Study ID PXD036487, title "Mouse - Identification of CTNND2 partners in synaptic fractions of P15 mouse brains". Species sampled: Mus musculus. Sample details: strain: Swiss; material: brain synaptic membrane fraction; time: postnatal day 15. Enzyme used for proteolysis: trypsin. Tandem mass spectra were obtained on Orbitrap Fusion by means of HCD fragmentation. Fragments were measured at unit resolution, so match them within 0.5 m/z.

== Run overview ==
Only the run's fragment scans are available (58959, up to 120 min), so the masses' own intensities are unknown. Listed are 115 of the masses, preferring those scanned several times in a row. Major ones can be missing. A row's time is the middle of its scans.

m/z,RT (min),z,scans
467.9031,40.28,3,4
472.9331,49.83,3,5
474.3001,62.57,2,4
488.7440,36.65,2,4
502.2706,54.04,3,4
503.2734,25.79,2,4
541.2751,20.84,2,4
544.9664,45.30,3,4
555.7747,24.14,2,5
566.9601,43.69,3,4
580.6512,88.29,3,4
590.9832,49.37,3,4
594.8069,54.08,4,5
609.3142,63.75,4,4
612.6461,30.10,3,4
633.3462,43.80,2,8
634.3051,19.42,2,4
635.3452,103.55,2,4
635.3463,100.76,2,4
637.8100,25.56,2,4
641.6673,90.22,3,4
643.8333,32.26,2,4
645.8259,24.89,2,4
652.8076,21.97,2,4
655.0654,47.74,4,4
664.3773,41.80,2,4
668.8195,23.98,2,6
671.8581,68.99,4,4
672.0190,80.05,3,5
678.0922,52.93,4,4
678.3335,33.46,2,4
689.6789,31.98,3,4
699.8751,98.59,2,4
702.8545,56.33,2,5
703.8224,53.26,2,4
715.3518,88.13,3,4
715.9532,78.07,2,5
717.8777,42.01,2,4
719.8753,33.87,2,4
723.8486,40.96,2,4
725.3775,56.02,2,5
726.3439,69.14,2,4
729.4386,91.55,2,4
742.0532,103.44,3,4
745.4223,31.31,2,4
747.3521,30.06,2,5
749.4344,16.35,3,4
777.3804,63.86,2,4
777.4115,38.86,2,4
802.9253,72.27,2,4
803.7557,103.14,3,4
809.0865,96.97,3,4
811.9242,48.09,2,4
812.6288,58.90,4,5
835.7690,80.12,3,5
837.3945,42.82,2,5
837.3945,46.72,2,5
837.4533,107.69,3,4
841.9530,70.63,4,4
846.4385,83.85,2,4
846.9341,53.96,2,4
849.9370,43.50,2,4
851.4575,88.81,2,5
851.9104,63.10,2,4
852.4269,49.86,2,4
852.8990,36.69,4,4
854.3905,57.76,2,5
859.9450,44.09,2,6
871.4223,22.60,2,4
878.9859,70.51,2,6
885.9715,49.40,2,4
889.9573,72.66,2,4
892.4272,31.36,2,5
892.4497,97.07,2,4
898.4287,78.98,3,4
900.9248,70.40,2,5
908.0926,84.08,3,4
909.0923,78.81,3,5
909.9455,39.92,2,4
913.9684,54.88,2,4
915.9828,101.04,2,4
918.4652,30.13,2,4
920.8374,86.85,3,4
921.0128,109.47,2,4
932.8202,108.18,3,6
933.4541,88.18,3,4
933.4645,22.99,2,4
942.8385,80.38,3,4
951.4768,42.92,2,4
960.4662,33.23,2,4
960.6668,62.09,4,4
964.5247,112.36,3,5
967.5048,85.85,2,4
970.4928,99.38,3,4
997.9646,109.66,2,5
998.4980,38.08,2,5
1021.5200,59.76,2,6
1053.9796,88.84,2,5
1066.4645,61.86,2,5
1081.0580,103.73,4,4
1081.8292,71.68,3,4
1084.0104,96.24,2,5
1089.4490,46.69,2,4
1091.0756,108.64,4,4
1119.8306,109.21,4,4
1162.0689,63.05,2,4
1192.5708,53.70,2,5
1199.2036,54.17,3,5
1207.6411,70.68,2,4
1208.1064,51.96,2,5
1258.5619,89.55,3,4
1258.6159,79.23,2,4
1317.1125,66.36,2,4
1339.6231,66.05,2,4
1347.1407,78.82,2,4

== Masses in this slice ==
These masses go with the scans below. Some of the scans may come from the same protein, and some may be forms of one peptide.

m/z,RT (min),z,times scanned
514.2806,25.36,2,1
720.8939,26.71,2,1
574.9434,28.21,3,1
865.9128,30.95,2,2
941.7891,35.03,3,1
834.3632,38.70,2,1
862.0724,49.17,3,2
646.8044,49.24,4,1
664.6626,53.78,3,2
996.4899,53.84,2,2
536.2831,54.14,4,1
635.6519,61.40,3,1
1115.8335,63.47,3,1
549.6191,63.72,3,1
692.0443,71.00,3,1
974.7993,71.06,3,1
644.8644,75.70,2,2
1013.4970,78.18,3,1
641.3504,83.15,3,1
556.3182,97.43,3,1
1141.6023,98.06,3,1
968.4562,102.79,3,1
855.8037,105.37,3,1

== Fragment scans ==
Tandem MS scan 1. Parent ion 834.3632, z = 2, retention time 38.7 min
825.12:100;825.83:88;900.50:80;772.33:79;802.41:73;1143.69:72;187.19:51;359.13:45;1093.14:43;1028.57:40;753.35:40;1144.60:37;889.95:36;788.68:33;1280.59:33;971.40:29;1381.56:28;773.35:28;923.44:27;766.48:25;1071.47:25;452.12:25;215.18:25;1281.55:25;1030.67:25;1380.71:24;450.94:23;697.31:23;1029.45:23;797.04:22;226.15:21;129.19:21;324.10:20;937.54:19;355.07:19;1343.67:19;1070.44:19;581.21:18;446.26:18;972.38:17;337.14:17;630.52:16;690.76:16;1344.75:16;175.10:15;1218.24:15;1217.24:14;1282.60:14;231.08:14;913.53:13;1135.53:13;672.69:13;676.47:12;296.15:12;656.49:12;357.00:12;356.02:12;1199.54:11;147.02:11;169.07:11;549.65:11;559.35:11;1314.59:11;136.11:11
Peptide candidates:
* QPQDEFYDQASPDK (prob. 99%)
Peak labels:
  825.12 precursor-H2O^2
  359.13 y3
  923.44 y8
  452.12 b4-NH3
  226.15 b2
  129.19 y1-H2O
  1070.44 y9
  581.21 b5-NH3
  446.26 y4
  337.14 b3-NH3
  1199.54 y10
  147.02 y1
  1314.59 y11
  136.11 immonium Y

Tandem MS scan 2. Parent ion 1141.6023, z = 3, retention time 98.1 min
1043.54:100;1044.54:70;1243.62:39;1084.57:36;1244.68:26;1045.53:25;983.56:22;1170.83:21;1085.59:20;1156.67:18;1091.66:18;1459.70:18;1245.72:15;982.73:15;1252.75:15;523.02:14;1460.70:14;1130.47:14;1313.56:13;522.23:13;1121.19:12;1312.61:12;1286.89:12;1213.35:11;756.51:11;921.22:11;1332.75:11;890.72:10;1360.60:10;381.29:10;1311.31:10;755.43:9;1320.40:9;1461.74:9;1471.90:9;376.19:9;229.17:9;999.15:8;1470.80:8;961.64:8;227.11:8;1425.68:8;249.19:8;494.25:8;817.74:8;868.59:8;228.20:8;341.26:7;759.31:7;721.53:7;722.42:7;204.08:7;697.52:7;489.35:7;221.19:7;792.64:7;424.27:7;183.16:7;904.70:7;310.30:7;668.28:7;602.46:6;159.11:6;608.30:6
Peptide candidates:
* IIVKDTNDNAPMFPSPVINISIPENTLINSR (prob. 99%)
Peak labels:
  1043.54 y9
  1044.54 y9 isotope
  1243.62 y11
  1084.57 b10
  1244.68 y11 isotope
  1085.59 b10 isotope
  1156.67 y10
  1459.70 b13
  982.73 y18^2
  1460.70 b13 isotope
  522.23 y9^2
  1312.61 b12
  890.72 y16^2
  1360.60 b25^2
  1311.31 y24-H2O^2
  1320.40 y24^2
  1471.90 y13 isotope
  376.19 y3
  1470.80 y13
  227.11 b2
  489.35 y4
  792.64 y14^2
  602.46 y5

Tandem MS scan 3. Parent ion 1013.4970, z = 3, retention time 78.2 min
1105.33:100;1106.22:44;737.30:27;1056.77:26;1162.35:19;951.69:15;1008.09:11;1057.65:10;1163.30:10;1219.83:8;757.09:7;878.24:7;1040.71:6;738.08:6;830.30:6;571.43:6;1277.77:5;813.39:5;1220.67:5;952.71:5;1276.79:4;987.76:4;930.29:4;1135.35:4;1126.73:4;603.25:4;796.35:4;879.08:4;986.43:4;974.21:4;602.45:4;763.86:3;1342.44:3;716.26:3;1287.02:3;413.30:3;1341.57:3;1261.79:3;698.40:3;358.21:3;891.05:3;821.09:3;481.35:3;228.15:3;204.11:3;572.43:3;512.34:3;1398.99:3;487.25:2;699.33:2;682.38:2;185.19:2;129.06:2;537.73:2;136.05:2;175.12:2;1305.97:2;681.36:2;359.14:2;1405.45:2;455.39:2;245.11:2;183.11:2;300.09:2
Peptide candidates:
* LEDENDNPPIFNQPVIELSVSENNRR (prob. 99%)
Peak labels:
  1105.33 y19^2
  737.30 y19^3
  1056.77 y18^2
  1162.35 y20^2
  951.69 y16^2
  1008.09 y17^2
  1219.83 y21^2
  757.09 y13^2
  878.24 y15^2
  830.30 b7
  1276.79 y22^2
  602.45 y10^2
  763.86 b13^2
  716.26 b6
  358.21 b3
  821.09 y14^2
  481.35 y8^2
  487.25 b4
  175.12 y1

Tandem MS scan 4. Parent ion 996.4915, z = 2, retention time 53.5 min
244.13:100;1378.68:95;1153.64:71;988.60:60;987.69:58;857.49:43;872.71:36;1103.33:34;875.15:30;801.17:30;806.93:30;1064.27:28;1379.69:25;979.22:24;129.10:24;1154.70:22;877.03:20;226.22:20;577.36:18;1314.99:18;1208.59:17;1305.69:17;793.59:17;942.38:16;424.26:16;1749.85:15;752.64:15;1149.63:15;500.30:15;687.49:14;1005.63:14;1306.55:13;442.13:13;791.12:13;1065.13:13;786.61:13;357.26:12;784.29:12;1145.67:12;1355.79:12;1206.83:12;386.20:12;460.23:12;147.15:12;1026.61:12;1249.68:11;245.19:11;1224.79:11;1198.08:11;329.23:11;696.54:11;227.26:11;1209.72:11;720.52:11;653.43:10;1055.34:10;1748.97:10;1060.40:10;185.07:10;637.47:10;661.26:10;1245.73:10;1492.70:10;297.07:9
Peptide candidates:
* FTHNHFQFFVSENLPK (prob. 99%)
Peak labels:
  244.13 y2
  987.69 precursor-H2O^2
  872.71 y14^2
  875.15 b14^2
  129.10 y1-H2O
  226.22 y2-H2O
  1208.59 y10
  1305.69 b10
  500.30 b4
  687.49 y6
  1306.55 b10 isotope
  786.61 y7
  357.26 y3
  784.29 b6
  1355.79 y11
  386.20 b3
  147.15 y1
  1209.72 y10 isotope
  653.43 b10^2
  1748.97 b14
  637.47 b5
  1492.70 y12

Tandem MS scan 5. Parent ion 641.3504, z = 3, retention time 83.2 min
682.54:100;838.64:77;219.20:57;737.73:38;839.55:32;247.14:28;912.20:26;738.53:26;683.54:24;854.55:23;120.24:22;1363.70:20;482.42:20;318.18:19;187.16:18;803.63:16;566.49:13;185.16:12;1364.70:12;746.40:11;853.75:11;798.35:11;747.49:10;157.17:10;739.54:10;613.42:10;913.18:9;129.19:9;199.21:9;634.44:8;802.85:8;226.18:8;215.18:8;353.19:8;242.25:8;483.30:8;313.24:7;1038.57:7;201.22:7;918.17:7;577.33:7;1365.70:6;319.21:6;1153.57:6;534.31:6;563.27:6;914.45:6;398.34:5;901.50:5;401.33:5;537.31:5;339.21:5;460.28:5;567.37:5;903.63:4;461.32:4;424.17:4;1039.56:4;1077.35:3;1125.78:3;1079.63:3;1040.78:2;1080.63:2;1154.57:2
Peptide candidates:
* VFALQPLDHEELELLR (prob. 99%)
Peak labels:
  682.54 y11^2
  838.64 y14^2
  219.20 a2
  737.73 y12-H2O^2 or y12-NH3^2
  247.14 b2
  912.20 y15^2
  120.24 immonium F
  1363.70 y11
  318.18 b3
  1364.70 y11 isotope
  746.40 y12^2
  157.17 y1-H2O
  802.85 y13^2
  1038.57 y8
  201.22 y3^2
  577.33 y9^2
  1153.57 y9
  901.50 y7
  401.33 y3
  1039.56 y8 isotope
  1154.57 y9 isotope

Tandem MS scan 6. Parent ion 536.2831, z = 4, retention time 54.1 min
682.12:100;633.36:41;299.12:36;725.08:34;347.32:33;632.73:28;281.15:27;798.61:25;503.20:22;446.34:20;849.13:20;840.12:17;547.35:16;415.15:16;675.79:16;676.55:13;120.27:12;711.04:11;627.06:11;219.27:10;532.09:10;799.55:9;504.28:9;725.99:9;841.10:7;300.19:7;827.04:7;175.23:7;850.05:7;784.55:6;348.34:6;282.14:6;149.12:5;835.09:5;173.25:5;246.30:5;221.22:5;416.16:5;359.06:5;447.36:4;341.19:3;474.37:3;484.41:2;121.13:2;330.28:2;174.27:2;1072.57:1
Peptide candidates:
* VFNREEQERFIFTVTAR (prob. 90%)
Peak labels:
  682.12 y16^3
  633.36 b15^3
  725.08 b11^2
  347.32 y3
  632.73 y15^3
  798.61 b12^2
  446.34 y4
  849.13 b13^2
  840.12 b13-H2O^2
  547.35 y5
  120.27 immonium F
  219.27 a2
  532.09 precursor-H2O^4
  175.23 y1
  246.30 y2
  447.36 y4 isotope

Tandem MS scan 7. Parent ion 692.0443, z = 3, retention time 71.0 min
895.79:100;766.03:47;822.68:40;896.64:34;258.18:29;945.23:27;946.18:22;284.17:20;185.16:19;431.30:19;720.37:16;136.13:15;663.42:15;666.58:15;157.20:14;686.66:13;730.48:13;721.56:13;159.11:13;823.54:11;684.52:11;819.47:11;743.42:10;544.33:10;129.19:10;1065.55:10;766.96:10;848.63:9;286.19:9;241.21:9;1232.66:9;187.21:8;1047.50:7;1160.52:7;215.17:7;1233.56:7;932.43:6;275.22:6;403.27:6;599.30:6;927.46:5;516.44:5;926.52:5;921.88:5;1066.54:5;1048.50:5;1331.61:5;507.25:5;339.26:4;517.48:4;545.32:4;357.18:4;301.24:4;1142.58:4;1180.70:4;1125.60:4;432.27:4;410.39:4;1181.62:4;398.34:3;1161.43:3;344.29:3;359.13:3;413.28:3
Peptide candidates:
* SPVFIAQVGQDLVSQTEKK (prob. 99%)
Peak labels:
  895.79 y16^2
  766.03 y14^2
  822.68 y15^2
  258.18 y2-NH3
  284.17 b3
  185.16 b2
  431.30 b4
  720.37 y6
  663.42 y18^3
  666.58 y12^2
  157.20 a2
  730.48 y13^2
  819.47 y7
  743.42 b7
  544.33 b5
  129.19 y1-H2O or y2-H2O^2
  1232.66 y11
  1047.50 y9
  1233.56 y11 isotope
  932.43 y8
  275.22 y2
  403.27 a4
  1048.50 y9 isotope
  1331.61 y12
  545.32 b5 isotope
  1142.58 b11
  1125.60 b11-NH3
  432.27 b4 isotope
  410.39 y7^2
  413.28 b4-H2O

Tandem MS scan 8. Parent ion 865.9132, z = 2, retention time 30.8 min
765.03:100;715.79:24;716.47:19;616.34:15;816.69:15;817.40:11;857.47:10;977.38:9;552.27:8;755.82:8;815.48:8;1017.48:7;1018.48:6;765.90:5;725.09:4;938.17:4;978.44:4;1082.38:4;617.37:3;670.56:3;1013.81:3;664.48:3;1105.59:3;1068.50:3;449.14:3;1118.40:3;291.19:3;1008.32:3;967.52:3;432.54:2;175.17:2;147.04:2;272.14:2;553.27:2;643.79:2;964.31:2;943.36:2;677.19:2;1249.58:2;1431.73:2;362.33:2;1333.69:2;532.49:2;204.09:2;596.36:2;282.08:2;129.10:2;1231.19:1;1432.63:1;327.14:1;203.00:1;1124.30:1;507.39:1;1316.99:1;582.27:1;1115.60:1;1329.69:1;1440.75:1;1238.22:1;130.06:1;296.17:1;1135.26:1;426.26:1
Peptide candidates:
* SALRGMGM[+15.9949]TDVFSQSK (prob. 85%)
Peak labels:
  616.34 b6
  617.37 b6 isotope
  449.14 y4
  1118.40 b11-NH3
  147.04 y1
  272.14 b3

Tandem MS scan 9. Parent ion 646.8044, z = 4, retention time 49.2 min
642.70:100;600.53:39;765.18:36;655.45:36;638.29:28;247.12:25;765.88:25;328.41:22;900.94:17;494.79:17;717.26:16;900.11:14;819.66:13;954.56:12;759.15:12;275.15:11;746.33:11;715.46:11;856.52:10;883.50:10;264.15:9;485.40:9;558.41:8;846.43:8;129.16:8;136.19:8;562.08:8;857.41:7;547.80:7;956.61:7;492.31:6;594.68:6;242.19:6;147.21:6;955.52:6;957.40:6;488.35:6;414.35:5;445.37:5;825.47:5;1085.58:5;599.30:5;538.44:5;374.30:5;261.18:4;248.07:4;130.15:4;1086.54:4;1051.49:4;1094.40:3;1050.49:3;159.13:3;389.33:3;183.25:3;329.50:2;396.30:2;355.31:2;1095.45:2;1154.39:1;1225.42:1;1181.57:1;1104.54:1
Peptide candidates:
* QYGSNEGHFNNGGHMADIPLANLK (prob. 99%)
Peak labels:
  642.70 precursor-H2O^4
  765.18 y22^3
  655.45 y6
  328.41 y6^2
  717.26 y20^3 or y14-H2O^2
  900.11 b17-H2O^2
  819.66 y23^3
  954.56 y9
  759.15 y22-H2O^3
  275.15 b2-NH3
  746.33 y21^3
  856.52 y16^2
  883.50 y8
  264.15 a2
  558.41 y5
  129.16 y1-H2O
  136.19 immonium Y
  242.19 y2-H2O
  147.21 y1
  955.52 y9 isotope
  445.37 y4
  1085.58 y10
  374.30 y3
  1086.54 y10 isotope

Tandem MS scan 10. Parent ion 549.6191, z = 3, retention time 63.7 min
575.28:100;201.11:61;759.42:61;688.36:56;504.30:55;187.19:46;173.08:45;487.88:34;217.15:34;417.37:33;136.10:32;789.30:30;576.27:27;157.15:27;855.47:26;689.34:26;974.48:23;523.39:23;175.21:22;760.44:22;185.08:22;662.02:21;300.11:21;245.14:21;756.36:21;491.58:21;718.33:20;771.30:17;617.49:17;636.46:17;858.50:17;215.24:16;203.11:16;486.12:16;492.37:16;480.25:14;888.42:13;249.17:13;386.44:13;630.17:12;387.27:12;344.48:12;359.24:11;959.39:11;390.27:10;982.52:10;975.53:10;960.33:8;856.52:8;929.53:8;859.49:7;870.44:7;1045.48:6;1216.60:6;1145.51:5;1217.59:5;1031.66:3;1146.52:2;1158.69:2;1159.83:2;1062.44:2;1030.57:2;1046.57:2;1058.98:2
Peptide candidates:
* AEVMADTAVALASGNVK (prob. 99%)
Peak labels:
  575.28 y6
  201.11 b2
  759.42 y8
  688.36 y7
  504.30 y5
  173.08 a2
  417.37 y4
  789.30 b8
  576.27 y6 isotope
  689.34 y7 isotope
  760.44 y8 isotope
  300.11 b3
  718.33 b7
  771.30 b8-H2O
  858.50 y9
  480.25 b10^2
  888.42 b9
  959.39 b10
  960.33 b10 isotope
  929.53 y10
  859.49 y9 isotope
  870.44 b9-H2O
  1216.60 y13
  1145.51 y12
  1217.59 y13 isotope
  1146.52 y12 isotope
  1030.57 y11

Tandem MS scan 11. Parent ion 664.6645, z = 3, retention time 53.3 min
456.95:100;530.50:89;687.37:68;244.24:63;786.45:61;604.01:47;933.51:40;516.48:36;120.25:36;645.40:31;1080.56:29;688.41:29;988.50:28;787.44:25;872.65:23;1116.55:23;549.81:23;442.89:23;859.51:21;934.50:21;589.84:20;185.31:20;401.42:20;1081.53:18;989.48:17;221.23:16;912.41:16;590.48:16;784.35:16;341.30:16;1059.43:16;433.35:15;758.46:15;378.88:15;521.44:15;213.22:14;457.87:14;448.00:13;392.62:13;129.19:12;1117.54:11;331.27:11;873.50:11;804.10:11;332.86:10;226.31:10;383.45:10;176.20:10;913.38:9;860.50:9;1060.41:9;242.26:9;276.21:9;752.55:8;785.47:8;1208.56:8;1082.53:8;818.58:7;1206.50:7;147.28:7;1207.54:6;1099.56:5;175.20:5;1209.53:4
The same neutral mass as scan 4, at another charge and at about the same time. Recurring here: scan 4's b6, y1, y2, y6, y7, y10 and y14^2.
Peptide candidates:
* FTHNHFQFFVSENLPK (prob. 99%)
Peak labels:
  456.95 b7^2
  530.50 b8^2
  687.37 y6
  244.24 y2
  786.45 y7
  604.01 b9^2
  933.51 y8
  120.25 immonium F
  1080.56 y9
  688.41 y6 isotope
  787.44 y7 isotope
  872.65 y14^2
  934.50 y8 isotope
  1081.53 y9 isotope
  221.23 a2
  912.41 b7
  784.35 b6
  1059.43 b8
  521.44 b8-H2O^2
  392.62 b6^2
  129.19 y1-H2O
  804.10 y13^2
  913.38 b7 isotope
  1060.41 b8 isotope
  752.55 b12-H2O^2
  785.47 b6 isotope
  1208.56 y10
  818.58 b13^2
  1206.50 b9
  147.28 y1
  1207.54 b9 isotope
  1209.53 y10 isotope

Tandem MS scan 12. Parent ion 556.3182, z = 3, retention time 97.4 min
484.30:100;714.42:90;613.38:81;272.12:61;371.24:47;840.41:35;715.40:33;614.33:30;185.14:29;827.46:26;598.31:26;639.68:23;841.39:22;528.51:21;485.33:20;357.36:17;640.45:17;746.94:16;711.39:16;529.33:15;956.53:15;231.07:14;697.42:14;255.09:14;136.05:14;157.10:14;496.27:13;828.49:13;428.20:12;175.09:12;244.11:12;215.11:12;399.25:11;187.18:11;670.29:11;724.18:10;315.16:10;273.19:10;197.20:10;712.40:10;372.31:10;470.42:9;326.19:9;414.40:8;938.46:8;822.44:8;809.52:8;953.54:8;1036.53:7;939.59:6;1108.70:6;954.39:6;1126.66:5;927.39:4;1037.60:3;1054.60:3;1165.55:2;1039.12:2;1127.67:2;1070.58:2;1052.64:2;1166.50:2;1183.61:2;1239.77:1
Peptide candidates:
* IAQDLGLELTELVPR (prob. 99%)
Peak labels:
  484.30 y4
  714.42 y6
  613.38 y5
  272.12 y2
  371.24 y3
  840.41 b8
  715.40 y6 isotope
  614.33 y5 isotope
  185.14 b2
  827.46 y7
  598.31 b6
  841.39 b8 isotope
  485.33 y4 isotope
  746.94 b14^2
  711.39 b7
  956.53 y8
  697.42 y6-NH3
  255.09 y2-NH3
  157.10 a2 or y1-H2O
  828.49 y7 isotope
  428.20 b4
  175.09 y1
  372.31 y3 isotope
  414.40 y7^2
  822.44 b8-H2O
  809.52 y7-H2O
  953.54 b9
  1036.53 b10-H2O
  1108.70 y10-H2O
  954.39 b9 isotope
  1126.66 y10
  1037.60 b10-H2O isotope
  1054.60 b10
  1165.55 b11-H2O
  1127.67 y10 isotope
  1052.64 y9-NH3
  1183.61 b11
  1239.77 y11

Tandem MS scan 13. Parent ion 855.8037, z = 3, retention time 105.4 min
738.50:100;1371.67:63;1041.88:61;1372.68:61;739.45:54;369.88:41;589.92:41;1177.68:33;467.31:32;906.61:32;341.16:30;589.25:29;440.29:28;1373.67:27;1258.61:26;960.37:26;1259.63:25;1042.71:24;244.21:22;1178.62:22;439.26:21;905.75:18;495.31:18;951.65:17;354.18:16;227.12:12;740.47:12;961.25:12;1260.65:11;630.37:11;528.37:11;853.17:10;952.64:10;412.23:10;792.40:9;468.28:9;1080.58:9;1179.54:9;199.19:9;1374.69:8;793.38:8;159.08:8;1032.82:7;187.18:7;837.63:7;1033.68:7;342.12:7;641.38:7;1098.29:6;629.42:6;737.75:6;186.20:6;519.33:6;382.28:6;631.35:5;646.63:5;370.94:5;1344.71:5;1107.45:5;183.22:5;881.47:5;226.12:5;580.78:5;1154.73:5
Peptide candidates:
* QELIYTIREELPENVPIGNIPK (prob. 99%)
Peak labels:
  738.50 y7
  1041.88 y18^2
  739.45 y7 isotope
  369.88 y7^2
  1177.68 y11
  467.31 b4-NH3
  589.25 y11^2
  1258.61 b10-NH3
  960.37 y17^2
  1259.63 b10-NH3 isotope
  244.21 y2
  1178.62 y11 isotope
  905.75 b15-H2O^2
  951.65 y9
  354.18 b3-NH3
  227.12 y2-NH3
  630.37 b5-NH3
  528.37 y5
  853.17 y15^2
  952.64 y9 isotope
  468.28 b4-NH3 isotope
  1080.58 y10
  1032.82 y18-H2O^2
  837.63 y8
  641.38 y6
  1098.29 y19^2
  629.42 b5-H2O
  186.20 b3^2
  631.35 b5-NH3 isotope
  226.12 y2-H2O
  1154.73 y20^2

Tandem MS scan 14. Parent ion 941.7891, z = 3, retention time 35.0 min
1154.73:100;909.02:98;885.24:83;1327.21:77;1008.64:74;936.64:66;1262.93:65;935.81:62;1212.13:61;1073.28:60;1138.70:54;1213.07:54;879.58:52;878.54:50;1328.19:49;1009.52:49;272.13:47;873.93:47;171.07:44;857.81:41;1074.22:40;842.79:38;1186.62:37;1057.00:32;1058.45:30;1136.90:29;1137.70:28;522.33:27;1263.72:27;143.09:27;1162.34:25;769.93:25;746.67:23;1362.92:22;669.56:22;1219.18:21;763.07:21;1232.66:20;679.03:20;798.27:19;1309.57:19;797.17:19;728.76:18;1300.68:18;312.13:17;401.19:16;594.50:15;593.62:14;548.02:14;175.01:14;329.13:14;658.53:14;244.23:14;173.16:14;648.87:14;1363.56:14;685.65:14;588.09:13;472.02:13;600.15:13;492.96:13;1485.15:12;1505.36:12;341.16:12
Peptide candidates:
* VAETDYEMAETQRIPSSQQHPHLR (prob. 99%)
Peak labels:
  1154.73 y19^2
  909.02 y23^3
  885.24 y22^3
  1327.21 y22^2
  1008.64 y17^2
  1262.93 y21^2
  935.81 precursor-H2O^3
  1212.13 y20^2
  1073.28 y18^2
  272.13 a3
  171.07 b2
  842.79 y14^2
  1186.62 y10
  522.33 y4
  143.09 a2
  1362.92 y23^2
  763.07 b13^2
  728.76 y12^2
  401.19 b4
  175.01 y1

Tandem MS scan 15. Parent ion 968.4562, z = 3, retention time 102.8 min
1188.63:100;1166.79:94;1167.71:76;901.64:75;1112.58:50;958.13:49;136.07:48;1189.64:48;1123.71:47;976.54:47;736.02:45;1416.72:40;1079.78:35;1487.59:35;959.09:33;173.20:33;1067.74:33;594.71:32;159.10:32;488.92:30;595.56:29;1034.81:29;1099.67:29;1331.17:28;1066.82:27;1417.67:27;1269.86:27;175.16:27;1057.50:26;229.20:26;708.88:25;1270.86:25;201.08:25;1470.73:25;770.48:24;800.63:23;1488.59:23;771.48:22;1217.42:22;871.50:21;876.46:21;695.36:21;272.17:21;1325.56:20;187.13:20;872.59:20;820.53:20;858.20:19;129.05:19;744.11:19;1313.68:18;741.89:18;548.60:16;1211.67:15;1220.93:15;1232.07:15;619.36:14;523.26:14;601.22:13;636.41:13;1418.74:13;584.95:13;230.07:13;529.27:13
Peptide candidates:
* GPSRDWATWEDADPMPDPALFLYPR (prob. 90%)
Peak labels:
  1188.63 y10
  136.07 immonium Y
  1189.64 y10 isotope
  976.54 y8
  1416.72 y12
  1487.59 b13
  1067.74 y18^2
  594.71 y10^2
  159.10 immonium W
  488.92 y8^2
  1417.67 y12 isotope
  175.16 y1
  1057.50 b9
  708.88 y12^2
  770.48 b7
  1488.59 b13 isotope
  871.50 b8
  695.36 y5
  272.17 y2
  858.20 b15^2
  744.11 b13^2
  529.27 b9^2

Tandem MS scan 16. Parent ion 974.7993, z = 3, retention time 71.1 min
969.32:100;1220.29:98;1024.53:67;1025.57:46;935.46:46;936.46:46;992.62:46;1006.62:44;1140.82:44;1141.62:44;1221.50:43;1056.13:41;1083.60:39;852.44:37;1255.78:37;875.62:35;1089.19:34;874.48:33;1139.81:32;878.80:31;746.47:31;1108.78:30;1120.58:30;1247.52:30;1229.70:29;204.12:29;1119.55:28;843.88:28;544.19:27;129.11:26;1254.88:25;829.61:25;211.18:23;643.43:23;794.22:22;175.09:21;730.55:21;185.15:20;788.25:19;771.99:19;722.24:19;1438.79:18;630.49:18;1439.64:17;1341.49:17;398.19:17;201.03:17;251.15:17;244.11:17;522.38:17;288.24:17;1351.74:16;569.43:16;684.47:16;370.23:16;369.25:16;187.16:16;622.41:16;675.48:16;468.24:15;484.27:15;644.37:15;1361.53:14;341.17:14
Peptide candidates:
* LVRDFDEKQQEANETLAEMEEELR (prob. 99%)
Peak labels:
  1220.29 y20^2
  1024.53 y17^2
  935.46 y7
  1006.62 y8
  875.62 b7
  1089.19 y18^2
  746.47 b6
  1119.55 y9
  175.09 y1
  730.55 b12^2
  185.15 a2 or b3^2
  630.49 b10^2
  288.24 y2
  369.25 b3
  675.48 y5
  468.24 y7^2
  484.27 b4

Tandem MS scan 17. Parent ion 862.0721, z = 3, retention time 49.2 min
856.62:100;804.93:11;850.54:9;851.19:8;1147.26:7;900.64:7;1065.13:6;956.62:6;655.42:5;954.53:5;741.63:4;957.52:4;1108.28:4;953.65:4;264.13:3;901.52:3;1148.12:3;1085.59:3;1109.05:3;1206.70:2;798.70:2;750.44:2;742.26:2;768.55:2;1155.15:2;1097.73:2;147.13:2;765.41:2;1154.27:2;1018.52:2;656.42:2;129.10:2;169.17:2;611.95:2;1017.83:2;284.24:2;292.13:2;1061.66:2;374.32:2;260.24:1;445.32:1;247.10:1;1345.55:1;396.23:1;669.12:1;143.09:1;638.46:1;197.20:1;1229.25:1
Same neutral mass as scan 9, in a different charge state and at about the same time. Shared peaks include scan 9's y1, y6, y9, y10 and y16^2.
Peptide candidates:
* QYGSNEGHFNNGGHMADIPLANLK (prob. 99%)
Peak labels:
  856.62 y16^2
  1147.26 y22^2
  956.62 b18-H2O^2
  655.42 y6
  954.53 y9
  953.65 y18^2
  264.13 a2
  1085.59 y10
  768.55 y7
  147.13 y1
  656.42 y6 isotope

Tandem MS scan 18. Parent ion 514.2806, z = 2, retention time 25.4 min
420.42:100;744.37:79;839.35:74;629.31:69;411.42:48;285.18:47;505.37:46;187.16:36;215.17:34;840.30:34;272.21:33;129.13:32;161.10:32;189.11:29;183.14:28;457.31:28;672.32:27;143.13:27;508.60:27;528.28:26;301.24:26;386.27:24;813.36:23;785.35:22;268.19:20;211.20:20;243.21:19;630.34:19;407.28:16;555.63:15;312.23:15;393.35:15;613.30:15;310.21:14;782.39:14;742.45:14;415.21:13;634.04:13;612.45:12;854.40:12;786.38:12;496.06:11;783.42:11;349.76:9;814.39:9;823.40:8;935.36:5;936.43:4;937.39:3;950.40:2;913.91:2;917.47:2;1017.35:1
Peptide candidates:
* STPLTAAPGGR (prob. 99%)
Peak labels:
  420.42 y9^2
  839.35 y9
  629.31 y7
  505.37 precursor-H2O^2
  840.30 y9 isotope
  161.10 a2
  189.11 b2
  457.31 y5
  528.28 y6
  386.27 y4
  268.19 b3-H2O
  630.34 y7 isotope
  742.45 y8

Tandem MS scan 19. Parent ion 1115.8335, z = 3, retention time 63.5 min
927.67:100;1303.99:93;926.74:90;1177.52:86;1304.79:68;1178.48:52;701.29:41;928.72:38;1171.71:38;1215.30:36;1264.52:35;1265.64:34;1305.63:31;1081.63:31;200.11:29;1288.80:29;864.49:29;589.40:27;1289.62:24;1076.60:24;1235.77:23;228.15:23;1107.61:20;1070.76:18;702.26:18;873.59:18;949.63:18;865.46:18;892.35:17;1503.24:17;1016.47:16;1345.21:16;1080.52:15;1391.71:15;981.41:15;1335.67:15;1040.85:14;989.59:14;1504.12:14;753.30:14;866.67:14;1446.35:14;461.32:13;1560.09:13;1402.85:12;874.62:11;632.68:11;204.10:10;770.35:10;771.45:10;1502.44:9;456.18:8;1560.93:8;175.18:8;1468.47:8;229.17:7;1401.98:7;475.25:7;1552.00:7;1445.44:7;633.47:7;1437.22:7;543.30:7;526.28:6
Peptide candidates:
* NLNNSNLFSPVNHDSEDLASPSEYPENGER (prob. 99%)
Peak labels:
  1177.52 y10
  1178.48 y10 isotope
  701.29 y6
  1171.71 y21^2
  1215.30 y22^2
  1264.52 y11
  1265.64 y11 isotope
  200.11 a2
  1288.80 y23^2
  864.49 y7
  589.40 y10^2
  228.15 b2
  702.26 y6 isotope
  949.63 b17^2
  865.46 y7 isotope
  892.35 b16^2
  1016.47 y18^2
  1345.21 y24^2
  1080.52 y9
  1335.67 y12
  753.30 b7-NH3
  1560.09 y28^2
  770.35 b7
  456.18 b4
  175.18 y1
  1401.98 y25^2
  475.25 y4
  543.30 b5
  526.28 b5-NH3

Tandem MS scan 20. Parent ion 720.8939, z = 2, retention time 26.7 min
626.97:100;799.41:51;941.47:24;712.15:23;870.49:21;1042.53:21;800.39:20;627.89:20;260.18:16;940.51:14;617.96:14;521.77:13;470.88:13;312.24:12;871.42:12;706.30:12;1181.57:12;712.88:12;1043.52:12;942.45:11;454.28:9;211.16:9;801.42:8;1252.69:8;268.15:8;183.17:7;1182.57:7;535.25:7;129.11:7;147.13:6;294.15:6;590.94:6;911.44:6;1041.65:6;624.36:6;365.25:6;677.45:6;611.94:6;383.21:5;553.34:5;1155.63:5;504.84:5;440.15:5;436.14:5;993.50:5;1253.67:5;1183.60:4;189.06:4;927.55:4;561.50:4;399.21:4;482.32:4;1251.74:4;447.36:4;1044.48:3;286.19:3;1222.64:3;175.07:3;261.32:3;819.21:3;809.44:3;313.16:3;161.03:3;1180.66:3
Compared with scan 18, the neutral mass is about 413.23 Da heavier. Recurring here: that scan's b2. Moved by the same mass: that scan's y4 to 799.41 (y8 here), y5 to 870.49 (y9 here), y6 to 941.47 (y10 here), y7 to 1042.53 (y11 here), y8 to 1155.63 (y12 here).
Peptide candidates:
* STPLTAAPGGRGDLK (prob. 99%)
Peak labels:
  626.97 y13^2
  799.41 y8
  941.47 y10
  712.15 precursor-H2O^2
  870.49 y9
  1042.53 y11
  800.39 y8 isotope
  260.18 y2
  617.96 y13-H2O^2
  521.77 y11^2
  871.42 y9 isotope
  1181.57 b13
  1043.52 y11 isotope
  942.45 y10 isotope
  1252.69 y13
  268.15 b3-H2O
  1182.57 b13 isotope
  129.11 y1-H2O
  147.13 y1
  624.36 b7-H2O
  677.45 y14^2
  553.34 b6-H2O
  1155.63 y12
  1253.67 y13 isotope
  189.06 b2
  399.21 b4
  482.32 b5-H2O
  286.19 b3
  161.03 a2

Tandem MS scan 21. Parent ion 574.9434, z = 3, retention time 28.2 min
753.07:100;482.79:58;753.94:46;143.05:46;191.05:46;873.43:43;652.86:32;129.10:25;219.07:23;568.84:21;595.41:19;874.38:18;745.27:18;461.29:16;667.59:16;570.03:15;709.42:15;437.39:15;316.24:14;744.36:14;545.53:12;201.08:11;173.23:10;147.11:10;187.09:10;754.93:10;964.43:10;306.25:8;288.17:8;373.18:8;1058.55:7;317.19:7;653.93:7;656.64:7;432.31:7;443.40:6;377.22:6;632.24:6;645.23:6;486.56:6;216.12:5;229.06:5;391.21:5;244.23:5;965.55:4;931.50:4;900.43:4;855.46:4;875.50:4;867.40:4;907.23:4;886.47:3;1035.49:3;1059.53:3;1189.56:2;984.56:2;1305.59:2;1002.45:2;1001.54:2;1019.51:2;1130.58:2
Peptide candidates:
* SMSLDMGQPSQANTKK (prob. 99%)
Peak labels:
  753.07 y14^2
  191.05 a2
  873.43 y8
  652.86 y12^2
  129.10 y1-H2O
  219.07 b2
  568.84 precursor-H2O^3
  595.41 y11^2
  874.38 y8 isotope
  709.42 y13^2
  437.39 y8^2
  744.36 y14-NH3^2 or y14-H2O^2
  201.08 b2-H2O
  147.11 y1
  306.25 b3
  288.17 b3-H2O
  1058.55 y10
  855.46 y8-H2O
  1059.53 y10 isotope
  1189.56 y11
  984.56 y9-NH3
  1001.54 y9

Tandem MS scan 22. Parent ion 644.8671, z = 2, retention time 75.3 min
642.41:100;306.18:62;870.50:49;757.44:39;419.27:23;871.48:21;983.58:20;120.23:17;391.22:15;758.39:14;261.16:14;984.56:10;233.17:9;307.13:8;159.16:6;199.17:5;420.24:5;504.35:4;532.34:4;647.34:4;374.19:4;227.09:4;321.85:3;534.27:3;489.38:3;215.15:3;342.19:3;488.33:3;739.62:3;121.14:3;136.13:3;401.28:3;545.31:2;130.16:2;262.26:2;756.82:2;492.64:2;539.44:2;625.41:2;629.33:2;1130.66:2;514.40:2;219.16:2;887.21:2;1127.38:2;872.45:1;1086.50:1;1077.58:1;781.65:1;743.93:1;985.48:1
Peptide candidates: not identified

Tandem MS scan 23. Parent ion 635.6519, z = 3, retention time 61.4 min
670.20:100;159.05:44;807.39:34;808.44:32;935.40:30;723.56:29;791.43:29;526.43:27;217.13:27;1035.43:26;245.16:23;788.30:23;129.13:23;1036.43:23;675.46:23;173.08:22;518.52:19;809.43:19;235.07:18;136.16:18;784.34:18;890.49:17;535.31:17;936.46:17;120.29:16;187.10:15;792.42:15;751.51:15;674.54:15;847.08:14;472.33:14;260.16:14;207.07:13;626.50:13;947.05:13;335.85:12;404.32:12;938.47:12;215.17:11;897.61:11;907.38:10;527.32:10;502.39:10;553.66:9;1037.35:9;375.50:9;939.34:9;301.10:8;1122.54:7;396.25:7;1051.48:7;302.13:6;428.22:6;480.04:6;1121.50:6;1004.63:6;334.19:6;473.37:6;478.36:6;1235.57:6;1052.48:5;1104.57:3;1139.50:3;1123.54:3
Peptide candidates:
* KTDNSEIFWNPTPDIK (prob. 99%)
Peak labels:
  670.20 y6
  159.05 immonium W
  935.40 b8
  788.30 b7
  129.13 y1-H2O
  173.08 b3^2
  784.34 y7
  936.46 b8 isotope
  472.33 y4
  260.16 y2
  335.85 y6^2
  1121.50 b9
  473.37 y4 isotope
  1235.57 b10

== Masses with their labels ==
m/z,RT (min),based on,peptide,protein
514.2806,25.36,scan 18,STPLTAAPGGR,Vti1b
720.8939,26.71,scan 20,STPLTAAPGGRGDLK,Vti1b
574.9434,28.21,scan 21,SMSLDMGQPSQANTKK,Nf1
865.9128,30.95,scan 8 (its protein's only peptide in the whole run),SALRGMGM[+15.9949]TDVFSQSK,Serpinb10 (rests on one peptide)
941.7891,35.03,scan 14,VAETDYEMAETQRIPSSQQHPHLR,a variant or close relative of Nf1
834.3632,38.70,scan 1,QPQDEFYDQASPDK,Pcdh9
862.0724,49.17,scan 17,QYGSNEGHFNNGGHMADIPLANLK,Pcdh9
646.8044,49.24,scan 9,QYGSNEGHFNNGGHMADIPLANLK,Pcdh9
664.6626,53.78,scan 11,FTHNHFQFFVSENLPK,Pcdh9
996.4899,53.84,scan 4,FTHNHFQFFVSENLPK,Pcdh9
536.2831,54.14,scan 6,VFNREEQERFIFTVTAR,Pcdh9
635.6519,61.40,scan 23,KTDNSEIFWNPTPDIK,Osbpl8
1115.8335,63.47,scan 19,NLNNSNLFSPVNHDSEDLASPSEYPENGER,Nup98
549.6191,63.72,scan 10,AEVMADTAVALASGNVK,Nf1
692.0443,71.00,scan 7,SPVFIAQVGQDLVSQTEKK,Grk5
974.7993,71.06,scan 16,LVRDFDEKQQEANETLAEMEEELR,a variant or close relative of Vti1b
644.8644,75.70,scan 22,no label,-
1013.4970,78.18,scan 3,LEDENDNPPIFNQPVIELSVSENNRR,Pcdh9
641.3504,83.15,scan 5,VFALQPLDHEELELLR,Pcdha4
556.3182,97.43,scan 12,IAQDLGLELTELVPR,Pcdha4 (or a close relative)
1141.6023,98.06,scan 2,IIVKDTNDNAPMFPSPVINISIPENTLINSR,Pcdh9
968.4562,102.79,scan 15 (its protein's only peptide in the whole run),GPSRDWATWEDADPMPDPALFLYPR,Ccdc92b (rests on one peptide)
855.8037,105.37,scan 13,QELIYTIREELPENVPIGNIPK,Pcdh9

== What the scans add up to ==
- Scans 1, 2, 3, 4, 6, 9, 11, 13 and 17: 7 peptides of Protocadherin 9 (Pcdh9, F8VPK8). These scans cover residues 24-45, 130-160, 459-484, 529-545, 572-587, 1088-1101 and 1197-1220 of its 1237 residues.
- Scans 5 and 12: 2 peptides of Protocadherin alpha-4 (Pcdha4, O88689). These scans cover residues 48-62 and 517-532 of its 947 residues. 1 of the peptides could also come from a close relative.
- Scans 10, 14 and 21: 3 peptides of Neurofibromin (Nf1, Q04690) or of its close relatives.
- Scans 16, 18 and 20: 3 peptides of Vesicle transport through interaction with t-SNAREs homolog 1B (Vti1b, O88384) or of its close relatives.